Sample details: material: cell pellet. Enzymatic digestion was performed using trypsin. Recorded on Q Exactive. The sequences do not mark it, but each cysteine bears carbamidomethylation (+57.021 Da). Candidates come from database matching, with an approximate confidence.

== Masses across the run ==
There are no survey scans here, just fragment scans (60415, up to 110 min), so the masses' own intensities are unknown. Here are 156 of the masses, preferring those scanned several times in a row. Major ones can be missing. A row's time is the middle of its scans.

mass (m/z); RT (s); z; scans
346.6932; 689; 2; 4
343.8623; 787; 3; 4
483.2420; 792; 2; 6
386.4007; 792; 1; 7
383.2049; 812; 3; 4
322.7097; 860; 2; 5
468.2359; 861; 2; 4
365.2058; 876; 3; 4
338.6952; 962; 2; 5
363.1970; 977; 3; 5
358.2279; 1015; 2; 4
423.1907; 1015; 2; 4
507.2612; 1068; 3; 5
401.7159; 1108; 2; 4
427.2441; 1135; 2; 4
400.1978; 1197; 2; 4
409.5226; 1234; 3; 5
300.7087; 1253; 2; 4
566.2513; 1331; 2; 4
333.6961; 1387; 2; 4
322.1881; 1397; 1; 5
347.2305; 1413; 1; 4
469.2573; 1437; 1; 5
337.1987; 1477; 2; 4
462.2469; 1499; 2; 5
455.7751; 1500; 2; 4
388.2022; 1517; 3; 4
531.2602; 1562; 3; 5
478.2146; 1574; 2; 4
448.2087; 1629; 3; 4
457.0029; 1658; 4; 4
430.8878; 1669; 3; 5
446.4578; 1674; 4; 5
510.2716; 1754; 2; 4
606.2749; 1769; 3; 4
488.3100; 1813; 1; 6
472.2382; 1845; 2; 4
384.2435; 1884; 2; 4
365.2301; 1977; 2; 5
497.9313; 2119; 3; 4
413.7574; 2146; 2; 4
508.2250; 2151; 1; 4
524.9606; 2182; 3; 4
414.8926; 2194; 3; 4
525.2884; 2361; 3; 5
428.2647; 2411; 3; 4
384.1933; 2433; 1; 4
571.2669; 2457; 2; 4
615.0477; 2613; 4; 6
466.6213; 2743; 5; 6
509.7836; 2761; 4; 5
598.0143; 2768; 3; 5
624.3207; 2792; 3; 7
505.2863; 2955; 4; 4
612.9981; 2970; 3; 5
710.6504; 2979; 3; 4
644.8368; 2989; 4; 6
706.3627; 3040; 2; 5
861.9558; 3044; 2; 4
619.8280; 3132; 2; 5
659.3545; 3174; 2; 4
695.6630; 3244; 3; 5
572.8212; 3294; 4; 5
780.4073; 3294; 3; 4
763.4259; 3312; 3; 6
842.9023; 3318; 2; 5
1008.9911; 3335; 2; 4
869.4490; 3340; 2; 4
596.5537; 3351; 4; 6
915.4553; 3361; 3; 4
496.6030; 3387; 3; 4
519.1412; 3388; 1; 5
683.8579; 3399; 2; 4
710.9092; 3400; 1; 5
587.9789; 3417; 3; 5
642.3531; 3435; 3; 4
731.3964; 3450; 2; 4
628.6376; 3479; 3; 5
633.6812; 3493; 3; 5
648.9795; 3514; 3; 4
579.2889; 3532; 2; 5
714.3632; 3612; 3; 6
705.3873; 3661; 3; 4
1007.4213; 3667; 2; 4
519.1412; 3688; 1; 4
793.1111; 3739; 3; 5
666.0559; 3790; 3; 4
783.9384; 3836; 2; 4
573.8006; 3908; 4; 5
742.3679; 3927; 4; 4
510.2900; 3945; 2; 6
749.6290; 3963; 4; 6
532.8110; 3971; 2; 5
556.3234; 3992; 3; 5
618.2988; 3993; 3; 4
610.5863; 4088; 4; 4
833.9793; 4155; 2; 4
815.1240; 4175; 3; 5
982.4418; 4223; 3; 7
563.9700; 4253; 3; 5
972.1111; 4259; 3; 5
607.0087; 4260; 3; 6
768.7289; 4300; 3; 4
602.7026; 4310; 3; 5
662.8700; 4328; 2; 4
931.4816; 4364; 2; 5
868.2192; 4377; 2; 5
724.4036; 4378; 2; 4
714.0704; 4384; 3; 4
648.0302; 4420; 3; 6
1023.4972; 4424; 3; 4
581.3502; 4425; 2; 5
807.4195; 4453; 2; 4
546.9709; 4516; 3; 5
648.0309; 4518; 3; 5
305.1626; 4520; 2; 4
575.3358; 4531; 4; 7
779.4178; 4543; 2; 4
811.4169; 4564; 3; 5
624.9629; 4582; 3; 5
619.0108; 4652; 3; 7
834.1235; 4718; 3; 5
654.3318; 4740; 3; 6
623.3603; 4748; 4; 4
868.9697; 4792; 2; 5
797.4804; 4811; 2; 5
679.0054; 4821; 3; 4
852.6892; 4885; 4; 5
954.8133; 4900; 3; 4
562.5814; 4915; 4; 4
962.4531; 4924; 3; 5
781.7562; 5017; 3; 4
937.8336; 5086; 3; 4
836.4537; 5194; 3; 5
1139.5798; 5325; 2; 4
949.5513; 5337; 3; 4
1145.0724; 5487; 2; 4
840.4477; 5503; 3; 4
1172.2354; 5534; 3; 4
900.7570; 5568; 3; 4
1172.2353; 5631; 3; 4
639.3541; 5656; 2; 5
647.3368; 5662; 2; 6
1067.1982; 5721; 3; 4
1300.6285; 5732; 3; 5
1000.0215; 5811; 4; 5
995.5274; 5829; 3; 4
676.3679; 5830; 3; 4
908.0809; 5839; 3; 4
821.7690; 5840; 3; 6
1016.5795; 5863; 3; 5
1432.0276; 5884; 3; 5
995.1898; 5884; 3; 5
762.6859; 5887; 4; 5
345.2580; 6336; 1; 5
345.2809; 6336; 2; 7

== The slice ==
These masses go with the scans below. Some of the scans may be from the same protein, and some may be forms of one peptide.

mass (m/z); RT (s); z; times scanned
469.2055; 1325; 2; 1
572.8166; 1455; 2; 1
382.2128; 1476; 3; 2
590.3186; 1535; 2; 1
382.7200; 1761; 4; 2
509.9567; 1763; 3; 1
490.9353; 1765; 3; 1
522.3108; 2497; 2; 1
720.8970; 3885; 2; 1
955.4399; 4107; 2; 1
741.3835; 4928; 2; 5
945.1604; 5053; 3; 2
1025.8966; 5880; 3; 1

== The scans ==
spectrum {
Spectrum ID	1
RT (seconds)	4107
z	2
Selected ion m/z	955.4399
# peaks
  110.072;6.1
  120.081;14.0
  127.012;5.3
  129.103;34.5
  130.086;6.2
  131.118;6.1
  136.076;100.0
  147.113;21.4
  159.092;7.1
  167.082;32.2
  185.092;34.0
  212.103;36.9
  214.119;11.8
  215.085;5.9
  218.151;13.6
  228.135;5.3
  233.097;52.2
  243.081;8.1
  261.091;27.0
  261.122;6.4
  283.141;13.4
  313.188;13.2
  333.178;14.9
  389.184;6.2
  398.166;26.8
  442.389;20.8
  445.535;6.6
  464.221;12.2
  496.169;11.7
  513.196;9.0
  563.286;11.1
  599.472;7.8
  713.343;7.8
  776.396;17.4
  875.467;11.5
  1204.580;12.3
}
Ions assigned: 147.113 y1+ +K; 218.151 y2+ +A; 333.178 y3+ +D; 464.221 y4+ +M; 563.286 y5+ +V; 776.396 y7+ +NV; 875.467 y8+ +V; 1204.580 y11+ +DDV; 261.091 b2+ +EM; 129.103 y1-H2O+; 130.086 y1-NH3+; 243.081 b2-H2O+; 233.097 a2+; 212.103 internal-PN; 214.119 internal-VN; 261.122 internal-YP; 283.141 internal-PNA; 313.188 internal-VVN; 398.166 internal-PNAD; 513.196 internal-PNADD; 136.076 Y immonium
Proposed sequence: EMYPNADDVVNVVMDAK (firm, 99%)
From: Lipoprotein (FUT82_05615, A0A0B7GZU0, Treponema phagedenis)

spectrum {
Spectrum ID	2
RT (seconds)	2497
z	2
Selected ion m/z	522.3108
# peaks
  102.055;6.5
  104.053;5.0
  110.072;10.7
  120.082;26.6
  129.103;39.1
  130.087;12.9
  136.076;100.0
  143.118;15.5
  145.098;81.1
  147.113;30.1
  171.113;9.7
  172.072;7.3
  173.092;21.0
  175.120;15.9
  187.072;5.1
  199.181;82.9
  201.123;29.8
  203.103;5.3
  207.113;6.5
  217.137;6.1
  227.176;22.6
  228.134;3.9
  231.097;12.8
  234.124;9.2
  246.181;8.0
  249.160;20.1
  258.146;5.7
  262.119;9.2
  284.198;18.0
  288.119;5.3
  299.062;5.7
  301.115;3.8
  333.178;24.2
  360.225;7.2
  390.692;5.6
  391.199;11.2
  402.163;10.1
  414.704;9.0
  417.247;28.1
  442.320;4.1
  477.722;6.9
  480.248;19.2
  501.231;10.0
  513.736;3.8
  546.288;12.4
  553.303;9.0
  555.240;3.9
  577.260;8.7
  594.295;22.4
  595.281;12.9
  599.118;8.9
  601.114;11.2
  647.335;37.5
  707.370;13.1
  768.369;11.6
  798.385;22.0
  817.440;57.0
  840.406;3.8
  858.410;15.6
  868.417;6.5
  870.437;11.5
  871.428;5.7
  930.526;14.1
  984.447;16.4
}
Ions assigned: 147.113 y1+ +K; 246.181 y2+ +V; 360.225 y3+ +N; 417.247 y4+ +G; 546.288 y5+ +E; 647.335 y6+ +T; 817.440 y8+ +GI; 930.526 y9+ +L; 227.176 b2+ +IL; 284.198 b3+ +G; 129.103 y1-H2O+; 130.087 y1-NH3+; 199.181 a2+; 288.119 internal-TEG; 301.115 internal-EGN; 402.163 internal-TEGN; 102.055 E immonium
Proposed sequence: ILGITEGNVK (firm, 99%)
From: RNA polymerase sigma factor (FUT82_03960, A0A0B7GUT9, Treponema phagedenis)
Probably co-isolated: TAYINFGEK/2 at m/z 521.77, with 173.092 b2+; 333.178 y3+; 480.248 y4+; 707.370 y6+; 870.437 y7+

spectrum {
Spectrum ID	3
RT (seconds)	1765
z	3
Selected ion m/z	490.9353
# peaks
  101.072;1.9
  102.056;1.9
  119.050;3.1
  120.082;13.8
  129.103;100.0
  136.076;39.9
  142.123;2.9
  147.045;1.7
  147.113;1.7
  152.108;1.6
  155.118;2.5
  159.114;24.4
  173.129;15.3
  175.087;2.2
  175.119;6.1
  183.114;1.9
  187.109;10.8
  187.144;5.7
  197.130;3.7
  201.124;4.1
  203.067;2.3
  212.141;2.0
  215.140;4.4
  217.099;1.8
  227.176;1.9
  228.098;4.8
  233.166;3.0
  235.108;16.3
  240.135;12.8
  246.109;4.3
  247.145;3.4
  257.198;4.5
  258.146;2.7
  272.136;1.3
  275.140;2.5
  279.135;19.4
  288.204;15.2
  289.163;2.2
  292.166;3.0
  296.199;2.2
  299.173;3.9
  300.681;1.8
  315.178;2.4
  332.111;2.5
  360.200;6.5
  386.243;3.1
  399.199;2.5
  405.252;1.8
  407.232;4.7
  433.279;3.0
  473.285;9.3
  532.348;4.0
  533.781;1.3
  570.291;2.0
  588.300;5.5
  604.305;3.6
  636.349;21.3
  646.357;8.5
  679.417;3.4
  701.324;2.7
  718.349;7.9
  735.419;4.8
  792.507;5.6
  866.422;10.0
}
Ions assigned: 279.135 y2+ +PY; 407.232 y3+ +K; 866.422 y7+; 533.781 y9++ +TV; 292.166 b2+ +YK; 405.252 b3+ +L; 646.357 y5-H2O+; 275.140 b2-NH3+; 636.349 b11-H2O++; 332.111 internal-SDE; 386.243 internal-EKK; 102.056 E immonium; 136.076 Y immonium
Proposed sequence: YKLTVSDEKKPY (good, 90%)
From: Large ribosomal subunit protein bL34 (rpmH, A0A0B7GSJ0, Treponema phagedenis)

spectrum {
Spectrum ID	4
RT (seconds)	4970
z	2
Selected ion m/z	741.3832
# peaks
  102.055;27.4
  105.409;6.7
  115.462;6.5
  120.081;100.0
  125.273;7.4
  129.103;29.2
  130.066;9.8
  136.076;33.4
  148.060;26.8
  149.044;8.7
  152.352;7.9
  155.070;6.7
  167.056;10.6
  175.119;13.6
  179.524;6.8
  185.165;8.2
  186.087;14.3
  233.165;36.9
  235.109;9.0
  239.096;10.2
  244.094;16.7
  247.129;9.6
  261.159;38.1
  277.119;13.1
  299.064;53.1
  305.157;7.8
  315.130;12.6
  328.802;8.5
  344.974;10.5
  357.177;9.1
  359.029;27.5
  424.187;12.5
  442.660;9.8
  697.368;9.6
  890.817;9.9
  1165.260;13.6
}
Ions assigned: no assignments
Proposed sequence: unassigned

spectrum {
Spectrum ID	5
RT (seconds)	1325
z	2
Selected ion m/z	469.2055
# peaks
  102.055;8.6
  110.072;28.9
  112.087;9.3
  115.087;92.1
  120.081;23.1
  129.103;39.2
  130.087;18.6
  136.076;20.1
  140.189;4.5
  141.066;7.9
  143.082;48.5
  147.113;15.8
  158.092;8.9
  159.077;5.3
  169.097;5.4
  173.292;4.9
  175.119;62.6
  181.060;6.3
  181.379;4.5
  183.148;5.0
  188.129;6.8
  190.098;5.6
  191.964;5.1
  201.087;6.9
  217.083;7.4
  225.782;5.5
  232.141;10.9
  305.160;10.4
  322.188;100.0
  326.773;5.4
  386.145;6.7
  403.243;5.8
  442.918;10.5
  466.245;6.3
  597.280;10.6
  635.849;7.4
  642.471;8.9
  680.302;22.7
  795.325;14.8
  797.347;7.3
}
Ions assigned: 175.119 y1+ +R; 322.188 y2+ +F; 680.302 y5+ +END; 795.325 y6+ +D; 143.082 b2+ +AA; 158.092 y1-NH3+; 305.160 y2-NH3+; 115.087 a2+; 102.055 E immonium; 112.087 R-NH3 immonium; 120.081 F immonium
Proposed sequence: AADENDFR (good, 95%)
From: RNA polymerase sigma factor (FUT82_03960, A0A0B7GUT9, Treponema phagedenis)

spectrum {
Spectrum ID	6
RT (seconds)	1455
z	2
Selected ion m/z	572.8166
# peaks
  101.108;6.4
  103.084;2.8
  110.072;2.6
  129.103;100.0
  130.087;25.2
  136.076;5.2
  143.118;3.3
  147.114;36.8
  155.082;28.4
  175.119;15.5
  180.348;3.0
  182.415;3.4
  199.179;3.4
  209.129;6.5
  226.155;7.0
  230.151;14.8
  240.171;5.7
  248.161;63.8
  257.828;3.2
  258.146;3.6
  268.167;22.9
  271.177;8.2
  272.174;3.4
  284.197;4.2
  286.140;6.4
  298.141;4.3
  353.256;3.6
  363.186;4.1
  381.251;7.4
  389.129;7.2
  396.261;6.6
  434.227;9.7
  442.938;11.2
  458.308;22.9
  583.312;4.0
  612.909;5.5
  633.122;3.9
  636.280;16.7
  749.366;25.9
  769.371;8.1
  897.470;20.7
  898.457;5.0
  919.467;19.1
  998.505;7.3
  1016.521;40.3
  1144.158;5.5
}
Ions assigned: 147.114 y1+ +K; 248.161 y2+ +T; 363.186 y3+ +D; 434.227 y4+ +A; 636.280 y6+ +SD; 749.366 y7+ +L; 919.467 y9+ +GI; 1016.521 y10+ +P; 226.155 b2+ +KP; 396.261 b4+ +GI; 897.470 b9+; 998.505 b10+ +T; 129.103 y1-H2O+; 130.087 y1-NH3+; 230.151 y2-H2O+; 209.129 b2-NH3+; 101.108 a1+; 155.082 internal-PG; 268.167 internal-PGI; 284.197 internal-GIL; 381.251 internal-PGIL; 389.129 internal-SDAD; 583.312 internal-PGILSD
Proposed sequence: KPGILSDADTK (firm, 99%)
From: Large ribosomal subunit protein bL35 (rpmI, A0A0B7H2W3, Treponema phagedenis)

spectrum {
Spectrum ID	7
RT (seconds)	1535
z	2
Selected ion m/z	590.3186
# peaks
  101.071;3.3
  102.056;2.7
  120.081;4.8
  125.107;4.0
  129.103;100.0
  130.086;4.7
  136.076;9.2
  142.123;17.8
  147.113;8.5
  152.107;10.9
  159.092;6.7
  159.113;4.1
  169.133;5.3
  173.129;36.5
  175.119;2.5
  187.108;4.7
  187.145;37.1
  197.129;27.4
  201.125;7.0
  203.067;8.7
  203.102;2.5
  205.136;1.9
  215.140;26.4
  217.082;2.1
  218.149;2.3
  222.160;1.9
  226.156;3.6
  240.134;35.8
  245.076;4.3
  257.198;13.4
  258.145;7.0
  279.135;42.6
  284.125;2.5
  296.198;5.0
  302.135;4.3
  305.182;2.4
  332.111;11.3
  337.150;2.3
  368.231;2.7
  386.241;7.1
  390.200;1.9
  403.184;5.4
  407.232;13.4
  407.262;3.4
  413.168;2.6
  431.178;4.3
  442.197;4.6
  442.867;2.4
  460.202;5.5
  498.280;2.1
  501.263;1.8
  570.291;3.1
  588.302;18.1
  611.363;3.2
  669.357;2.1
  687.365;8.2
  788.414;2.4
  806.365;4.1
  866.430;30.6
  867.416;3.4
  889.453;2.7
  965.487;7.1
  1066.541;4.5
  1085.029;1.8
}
Against scan 3, this peptide measures about 291.16 Da lighter. Shared peaks include scan 3's y2+, y3+ and y7+.
Ions assigned: 279.135 y2+ +PY; 407.232 y3+ +K; 390.200 y6++ +DEK; 866.430 y7+ +S; 965.487 y8+ +V; 1066.541 y9+ +T; 215.140 b2+ +LT; 197.129 b2-H2O+; 296.198 b3-H2O+; 187.145 a2+; 284.125 internal-VSD-H2O; 302.135 internal-VSD; 332.111 internal-SDE; 368.231 internal-EKK-H2O; 386.241 internal-EKK; 403.184 internal-TVSD; 431.178 internal-VSDE; 460.202 internal-SDEK; 102.056 E immonium; 136.076 Y immonium
Proposed sequence: LTVSDEKKPY (firm, 99%)
From: Large ribosomal subunit protein bL34 (rpmH, A0A0B7GSJ0, Treponema phagedenis)

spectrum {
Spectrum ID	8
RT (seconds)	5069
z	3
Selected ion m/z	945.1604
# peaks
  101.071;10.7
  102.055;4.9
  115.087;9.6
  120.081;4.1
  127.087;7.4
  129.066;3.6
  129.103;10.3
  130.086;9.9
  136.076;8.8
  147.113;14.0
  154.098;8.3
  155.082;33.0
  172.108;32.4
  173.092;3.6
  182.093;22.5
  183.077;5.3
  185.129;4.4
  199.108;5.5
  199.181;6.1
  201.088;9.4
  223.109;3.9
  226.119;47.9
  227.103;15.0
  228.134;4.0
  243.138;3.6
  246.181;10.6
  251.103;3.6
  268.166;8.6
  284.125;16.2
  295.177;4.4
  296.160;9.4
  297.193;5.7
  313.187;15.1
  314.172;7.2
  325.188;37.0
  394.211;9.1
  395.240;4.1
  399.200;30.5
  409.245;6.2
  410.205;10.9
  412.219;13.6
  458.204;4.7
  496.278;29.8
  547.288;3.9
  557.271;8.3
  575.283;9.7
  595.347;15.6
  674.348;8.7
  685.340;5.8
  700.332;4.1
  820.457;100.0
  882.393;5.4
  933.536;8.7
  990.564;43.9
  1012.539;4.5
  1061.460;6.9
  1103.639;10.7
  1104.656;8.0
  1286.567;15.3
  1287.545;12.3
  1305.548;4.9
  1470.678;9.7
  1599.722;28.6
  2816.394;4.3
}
Ions assigned: no assignments
Proposed sequence: not identified

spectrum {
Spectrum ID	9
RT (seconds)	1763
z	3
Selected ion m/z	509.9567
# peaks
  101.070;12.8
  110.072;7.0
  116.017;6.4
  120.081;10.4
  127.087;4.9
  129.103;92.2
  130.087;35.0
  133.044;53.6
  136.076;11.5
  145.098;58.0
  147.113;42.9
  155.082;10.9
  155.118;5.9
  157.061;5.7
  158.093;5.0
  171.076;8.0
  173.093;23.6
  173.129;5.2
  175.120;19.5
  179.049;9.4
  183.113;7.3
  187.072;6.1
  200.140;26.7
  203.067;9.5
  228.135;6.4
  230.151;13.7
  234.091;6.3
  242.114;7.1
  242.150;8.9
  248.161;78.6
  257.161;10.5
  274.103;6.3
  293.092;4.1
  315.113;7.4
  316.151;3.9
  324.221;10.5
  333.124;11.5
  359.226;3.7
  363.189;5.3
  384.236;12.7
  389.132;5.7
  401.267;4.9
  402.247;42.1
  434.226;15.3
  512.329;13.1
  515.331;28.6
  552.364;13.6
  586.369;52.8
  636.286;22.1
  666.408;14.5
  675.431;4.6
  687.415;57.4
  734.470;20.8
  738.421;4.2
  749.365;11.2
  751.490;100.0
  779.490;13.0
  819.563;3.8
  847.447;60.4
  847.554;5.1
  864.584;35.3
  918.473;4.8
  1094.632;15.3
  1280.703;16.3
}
Against scan 6, the neutral mass is about 383.23 Da heavier. Recurring here: that scan's y1+, y2+, y3+, y4+, y6+ and y7+. Moved by the same mass: that scan's b4+ to 779.490 (b7+ here), b9+ to 1280.703 (b12+ here).
Ions assigned: 147.113 y1+ +K; 248.161 y2+ +T; 363.189 y3+ +D; 434.226 y4+ +A; 636.286 y6+ +SD; 749.365 y7+ +L; 228.135 b2+ +NL; 384.236 b3+ +R; 512.329 b4+ +K; 666.408 b6+ +PG; 779.490 b7+ +I; 1094.632 b10+ +LSD; 1280.703 b12+ +AD; 129.103 y1-H2O+; 130.087 y1-NH3+; 230.151 y2-H2O+; 173.093 y3-H2O++; 200.140 a2+; 274.103 internal-SDA; 316.151 internal-LSD; 389.132 internal-SDAD
Proposed sequence: NLRKPGILSDADTK (firm, 99%)
From: Large ribosomal subunit protein bL35 (rpmI, A0A0B7H2W3, Treponema phagedenis)
Probably co-isolated: TACTALGAVR/2 at m/z 510.27, with 175.120 y1+; 333.124 b3+; 402.247 y4+; 515.331 y5+; 586.369 y6+; 687.415 y7+; 847.447 y8+

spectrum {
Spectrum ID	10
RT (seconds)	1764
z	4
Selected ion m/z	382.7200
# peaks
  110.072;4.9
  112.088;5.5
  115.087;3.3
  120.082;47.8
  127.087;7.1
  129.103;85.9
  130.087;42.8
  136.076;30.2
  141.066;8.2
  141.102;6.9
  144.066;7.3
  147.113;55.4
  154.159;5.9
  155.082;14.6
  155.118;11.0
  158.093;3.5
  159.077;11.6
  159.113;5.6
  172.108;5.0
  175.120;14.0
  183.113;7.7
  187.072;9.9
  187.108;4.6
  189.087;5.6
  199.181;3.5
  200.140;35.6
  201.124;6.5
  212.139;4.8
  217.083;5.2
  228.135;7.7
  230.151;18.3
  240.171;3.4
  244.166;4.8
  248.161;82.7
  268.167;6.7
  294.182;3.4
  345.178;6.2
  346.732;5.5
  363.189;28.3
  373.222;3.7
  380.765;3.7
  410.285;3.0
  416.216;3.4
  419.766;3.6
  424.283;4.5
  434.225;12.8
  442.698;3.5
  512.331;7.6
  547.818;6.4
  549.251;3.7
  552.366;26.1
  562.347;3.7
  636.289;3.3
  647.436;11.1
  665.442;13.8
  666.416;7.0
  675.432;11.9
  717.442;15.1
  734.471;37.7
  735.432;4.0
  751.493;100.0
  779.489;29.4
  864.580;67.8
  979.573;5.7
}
Same neutral mass as scan 9, in a different charge state and at about the same time. The peaks in common include that scan's b2+, b4+, b7+, y1+, y2+, y3+, y4+ and y6+.
Ions assigned: 147.113 y1+ +K; 248.161 y2+ +T; 363.189 y3+ +D; 434.225 y4+ +A; 549.251 y5+ +D; 636.289 y6+ +S; 228.135 b2+ +NL; 512.331 b4+ +RK; 779.489 b7+ +PGI; 547.818 b10++ +LSD; 129.103 y1-H2O+; 130.087 y1-NH3+; 230.151 y2-H2O+; 345.178 y3-H2O+; 416.216 y4-H2O+; 200.140 a2+; 751.493 a7+; 268.167 internal-PGI; 112.088 R-NH3 immonium
Proposed sequence: NLRKPGILSDADTK (firm, 99%)
From: Large ribosomal subunit protein bL35 (rpmI, A0A0B7H2W3, Treponema phagedenis)

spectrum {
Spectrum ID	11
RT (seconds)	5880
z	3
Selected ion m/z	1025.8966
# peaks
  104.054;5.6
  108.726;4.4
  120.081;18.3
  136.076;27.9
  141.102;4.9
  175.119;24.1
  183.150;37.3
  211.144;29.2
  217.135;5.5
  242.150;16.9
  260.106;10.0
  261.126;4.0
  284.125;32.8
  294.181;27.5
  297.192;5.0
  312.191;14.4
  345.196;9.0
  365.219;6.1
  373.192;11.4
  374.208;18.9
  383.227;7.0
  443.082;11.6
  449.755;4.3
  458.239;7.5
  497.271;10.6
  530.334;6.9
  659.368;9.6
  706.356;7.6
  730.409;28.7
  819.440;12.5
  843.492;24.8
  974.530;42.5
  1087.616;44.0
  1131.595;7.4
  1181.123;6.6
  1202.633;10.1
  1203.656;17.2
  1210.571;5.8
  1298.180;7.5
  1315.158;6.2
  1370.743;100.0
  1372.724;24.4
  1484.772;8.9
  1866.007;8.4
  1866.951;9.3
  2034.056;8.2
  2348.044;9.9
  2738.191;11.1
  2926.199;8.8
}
Ions assigned: no assignments
Proposed sequence: no peptide assigned

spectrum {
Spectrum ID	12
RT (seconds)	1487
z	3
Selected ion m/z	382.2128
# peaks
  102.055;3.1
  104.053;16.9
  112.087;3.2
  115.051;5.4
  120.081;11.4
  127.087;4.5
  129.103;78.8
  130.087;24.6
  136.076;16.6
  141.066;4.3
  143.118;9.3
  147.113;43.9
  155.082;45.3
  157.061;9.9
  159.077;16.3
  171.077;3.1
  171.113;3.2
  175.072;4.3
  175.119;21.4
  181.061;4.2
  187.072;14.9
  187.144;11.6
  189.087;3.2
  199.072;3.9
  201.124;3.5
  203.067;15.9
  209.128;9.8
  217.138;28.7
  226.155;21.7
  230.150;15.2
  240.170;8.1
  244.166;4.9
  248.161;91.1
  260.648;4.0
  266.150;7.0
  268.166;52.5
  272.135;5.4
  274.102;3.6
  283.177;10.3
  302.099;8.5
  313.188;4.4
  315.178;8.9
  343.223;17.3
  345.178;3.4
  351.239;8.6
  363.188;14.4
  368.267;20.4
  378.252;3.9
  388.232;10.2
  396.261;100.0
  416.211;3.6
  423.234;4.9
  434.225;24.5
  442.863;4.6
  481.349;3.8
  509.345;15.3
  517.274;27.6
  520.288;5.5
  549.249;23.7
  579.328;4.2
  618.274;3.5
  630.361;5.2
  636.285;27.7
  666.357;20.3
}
Same neutral mass as scan 6, in a different charge state. The peaks in common include that scan's b2+, b4+, y1+, y2+, y3+, y4+ and y6+.
Ions assigned: 147.113 y1+ +K; 248.161 y2+ +T; 363.188 y3+ +D; 434.225 y4+ +A; 549.249 y5+ +D; 636.285 y6+ +S; 226.155 b2+ +KP; 283.177 b3+ +G; 396.261 b4+ +I; 509.345 b5+ +L; 129.103 y1-H2O+; 130.087 y1-NH3+; 230.150 y2-H2O+; 345.178 y3-H2O+; 416.211 y4-H2O+; 618.274 y6-H2O+; 209.128 b2-NH3+; 266.150 b3-NH3+; 378.252 b4-H2O+; 368.267 a4+; 481.349 a5+; 127.087 internal-PG-CO; 143.118 internal-GI-CO; 155.082 internal-PG; 159.077 internal-DA-CO; 171.113 internal-GI; 175.072 internal-SD-CO; 187.072 internal-DA; 201.124 internal-LS; 203.067 internal-SD; 268.166 internal-PGI; 274.102 internal-SDA; 302.099 internal-DAD
Proposed sequence: KPGILSDADTK (firm, 99%)
From: Large ribosomal subunit protein bL35 (rpmI, A0A0B7H2W3, Treponema phagedenis)

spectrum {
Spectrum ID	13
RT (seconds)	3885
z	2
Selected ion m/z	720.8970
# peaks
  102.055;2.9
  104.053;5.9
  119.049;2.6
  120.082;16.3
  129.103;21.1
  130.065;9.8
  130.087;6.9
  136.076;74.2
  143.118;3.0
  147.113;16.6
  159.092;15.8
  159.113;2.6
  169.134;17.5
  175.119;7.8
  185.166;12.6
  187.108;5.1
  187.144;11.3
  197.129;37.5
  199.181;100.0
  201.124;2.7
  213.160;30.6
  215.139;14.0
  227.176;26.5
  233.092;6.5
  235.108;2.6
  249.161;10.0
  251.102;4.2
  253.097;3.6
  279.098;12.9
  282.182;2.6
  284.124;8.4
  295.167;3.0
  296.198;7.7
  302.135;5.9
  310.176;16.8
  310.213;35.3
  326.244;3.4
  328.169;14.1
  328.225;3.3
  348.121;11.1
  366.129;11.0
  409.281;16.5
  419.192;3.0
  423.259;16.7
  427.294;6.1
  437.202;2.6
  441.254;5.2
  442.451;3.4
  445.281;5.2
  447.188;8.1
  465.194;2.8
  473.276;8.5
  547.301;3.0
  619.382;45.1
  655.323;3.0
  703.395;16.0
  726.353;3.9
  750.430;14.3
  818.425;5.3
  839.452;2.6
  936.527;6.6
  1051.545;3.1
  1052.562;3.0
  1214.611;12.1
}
Ions assigned: 147.113 y1+ +K; 310.176 y2+ +Y; 423.259 y3+ +L; 619.382 y5+ +PV; 750.430 y6+ +M; 936.527 y8+ +SV; 1051.545 y9+ +D; 1214.611 y10+ +Y; 227.176 b2+ +LI; 129.103 y1-H2O+; 130.087 y1-NH3+; 199.181 a2+; 159.113 internal-SV-CO; 169.134 internal-PV-CO; 185.166 internal-VL-CO; 187.108 internal-SV; 197.129 internal-PV; 213.160 internal-VL; 251.102 internal-YD-CO; 279.098 internal-YD; 284.124 internal-DSV-H2O; 302.135 internal-DSV; 310.213 internal-PVL; 328.169 internal-VMP; 348.121 internal-YDS-H2O; 366.129 internal-YDS; 441.254 internal-MPVL; 473.276 internal-PVLY; 104.053 M immonium; 136.076 Y immonium
Proposed sequence: LIYDSVMPVLYK (firm, 99%)
From: RNA polymerase sigma factor (FUT82_03960, A0A0B7GUT9, Treponema phagedenis)

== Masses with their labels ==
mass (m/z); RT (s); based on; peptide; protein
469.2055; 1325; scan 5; AADENDFR; RNA polymerase sigma factor (A0A0B7GUT9)
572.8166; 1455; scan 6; KPGILSDADTK; rpmI
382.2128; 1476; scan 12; KPGILSDADTK; rpmI
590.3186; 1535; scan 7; LTVSDEKKPY; rpmH
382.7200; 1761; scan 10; NLRKPGILSDADTK; rpmI
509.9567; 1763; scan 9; NLRKPGILSDADTK; rpmI
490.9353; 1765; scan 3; YKLTVSDEKKPY; rpmH
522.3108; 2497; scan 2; ILGITEGNVK; RNA polymerase sigma factor (A0A0B7GUT9)
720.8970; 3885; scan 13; LIYDSVMPVLYK; RNA polymerase sigma factor (A0A0B7GUT9)
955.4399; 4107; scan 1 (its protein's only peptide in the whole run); EMYPNADDVVNVVMDAK; Lipoprotein (A0A0B7GZU0) (rests on one peptide)
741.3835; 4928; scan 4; not assigned; -
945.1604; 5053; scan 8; not assigned; -
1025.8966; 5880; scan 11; not assigned; -

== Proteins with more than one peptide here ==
- Scans 2, 5 and 13: 3 peptides of RNA polymerase sigma factor (FUT82_03960, A0A0B7GUT9, Treponema phagedenis). These scans cover residues 10-29 and 149-158 of its 180 residues.
- Scans 3 and 7: 2 peptides of Large ribosomal subunit protein bL34 (rpmH, A0A0B7GSJ0, Treponema phagedenis). These scans cover residues 40-51 of its 51 residues.
- Scans 6, 9, 10 and 12: 2 peptides of Large ribosomal subunit protein bL35 (rpmI, A0A0B7H2W3, Treponema phagedenis). These scans cover residues 43-56 of its 66 residues.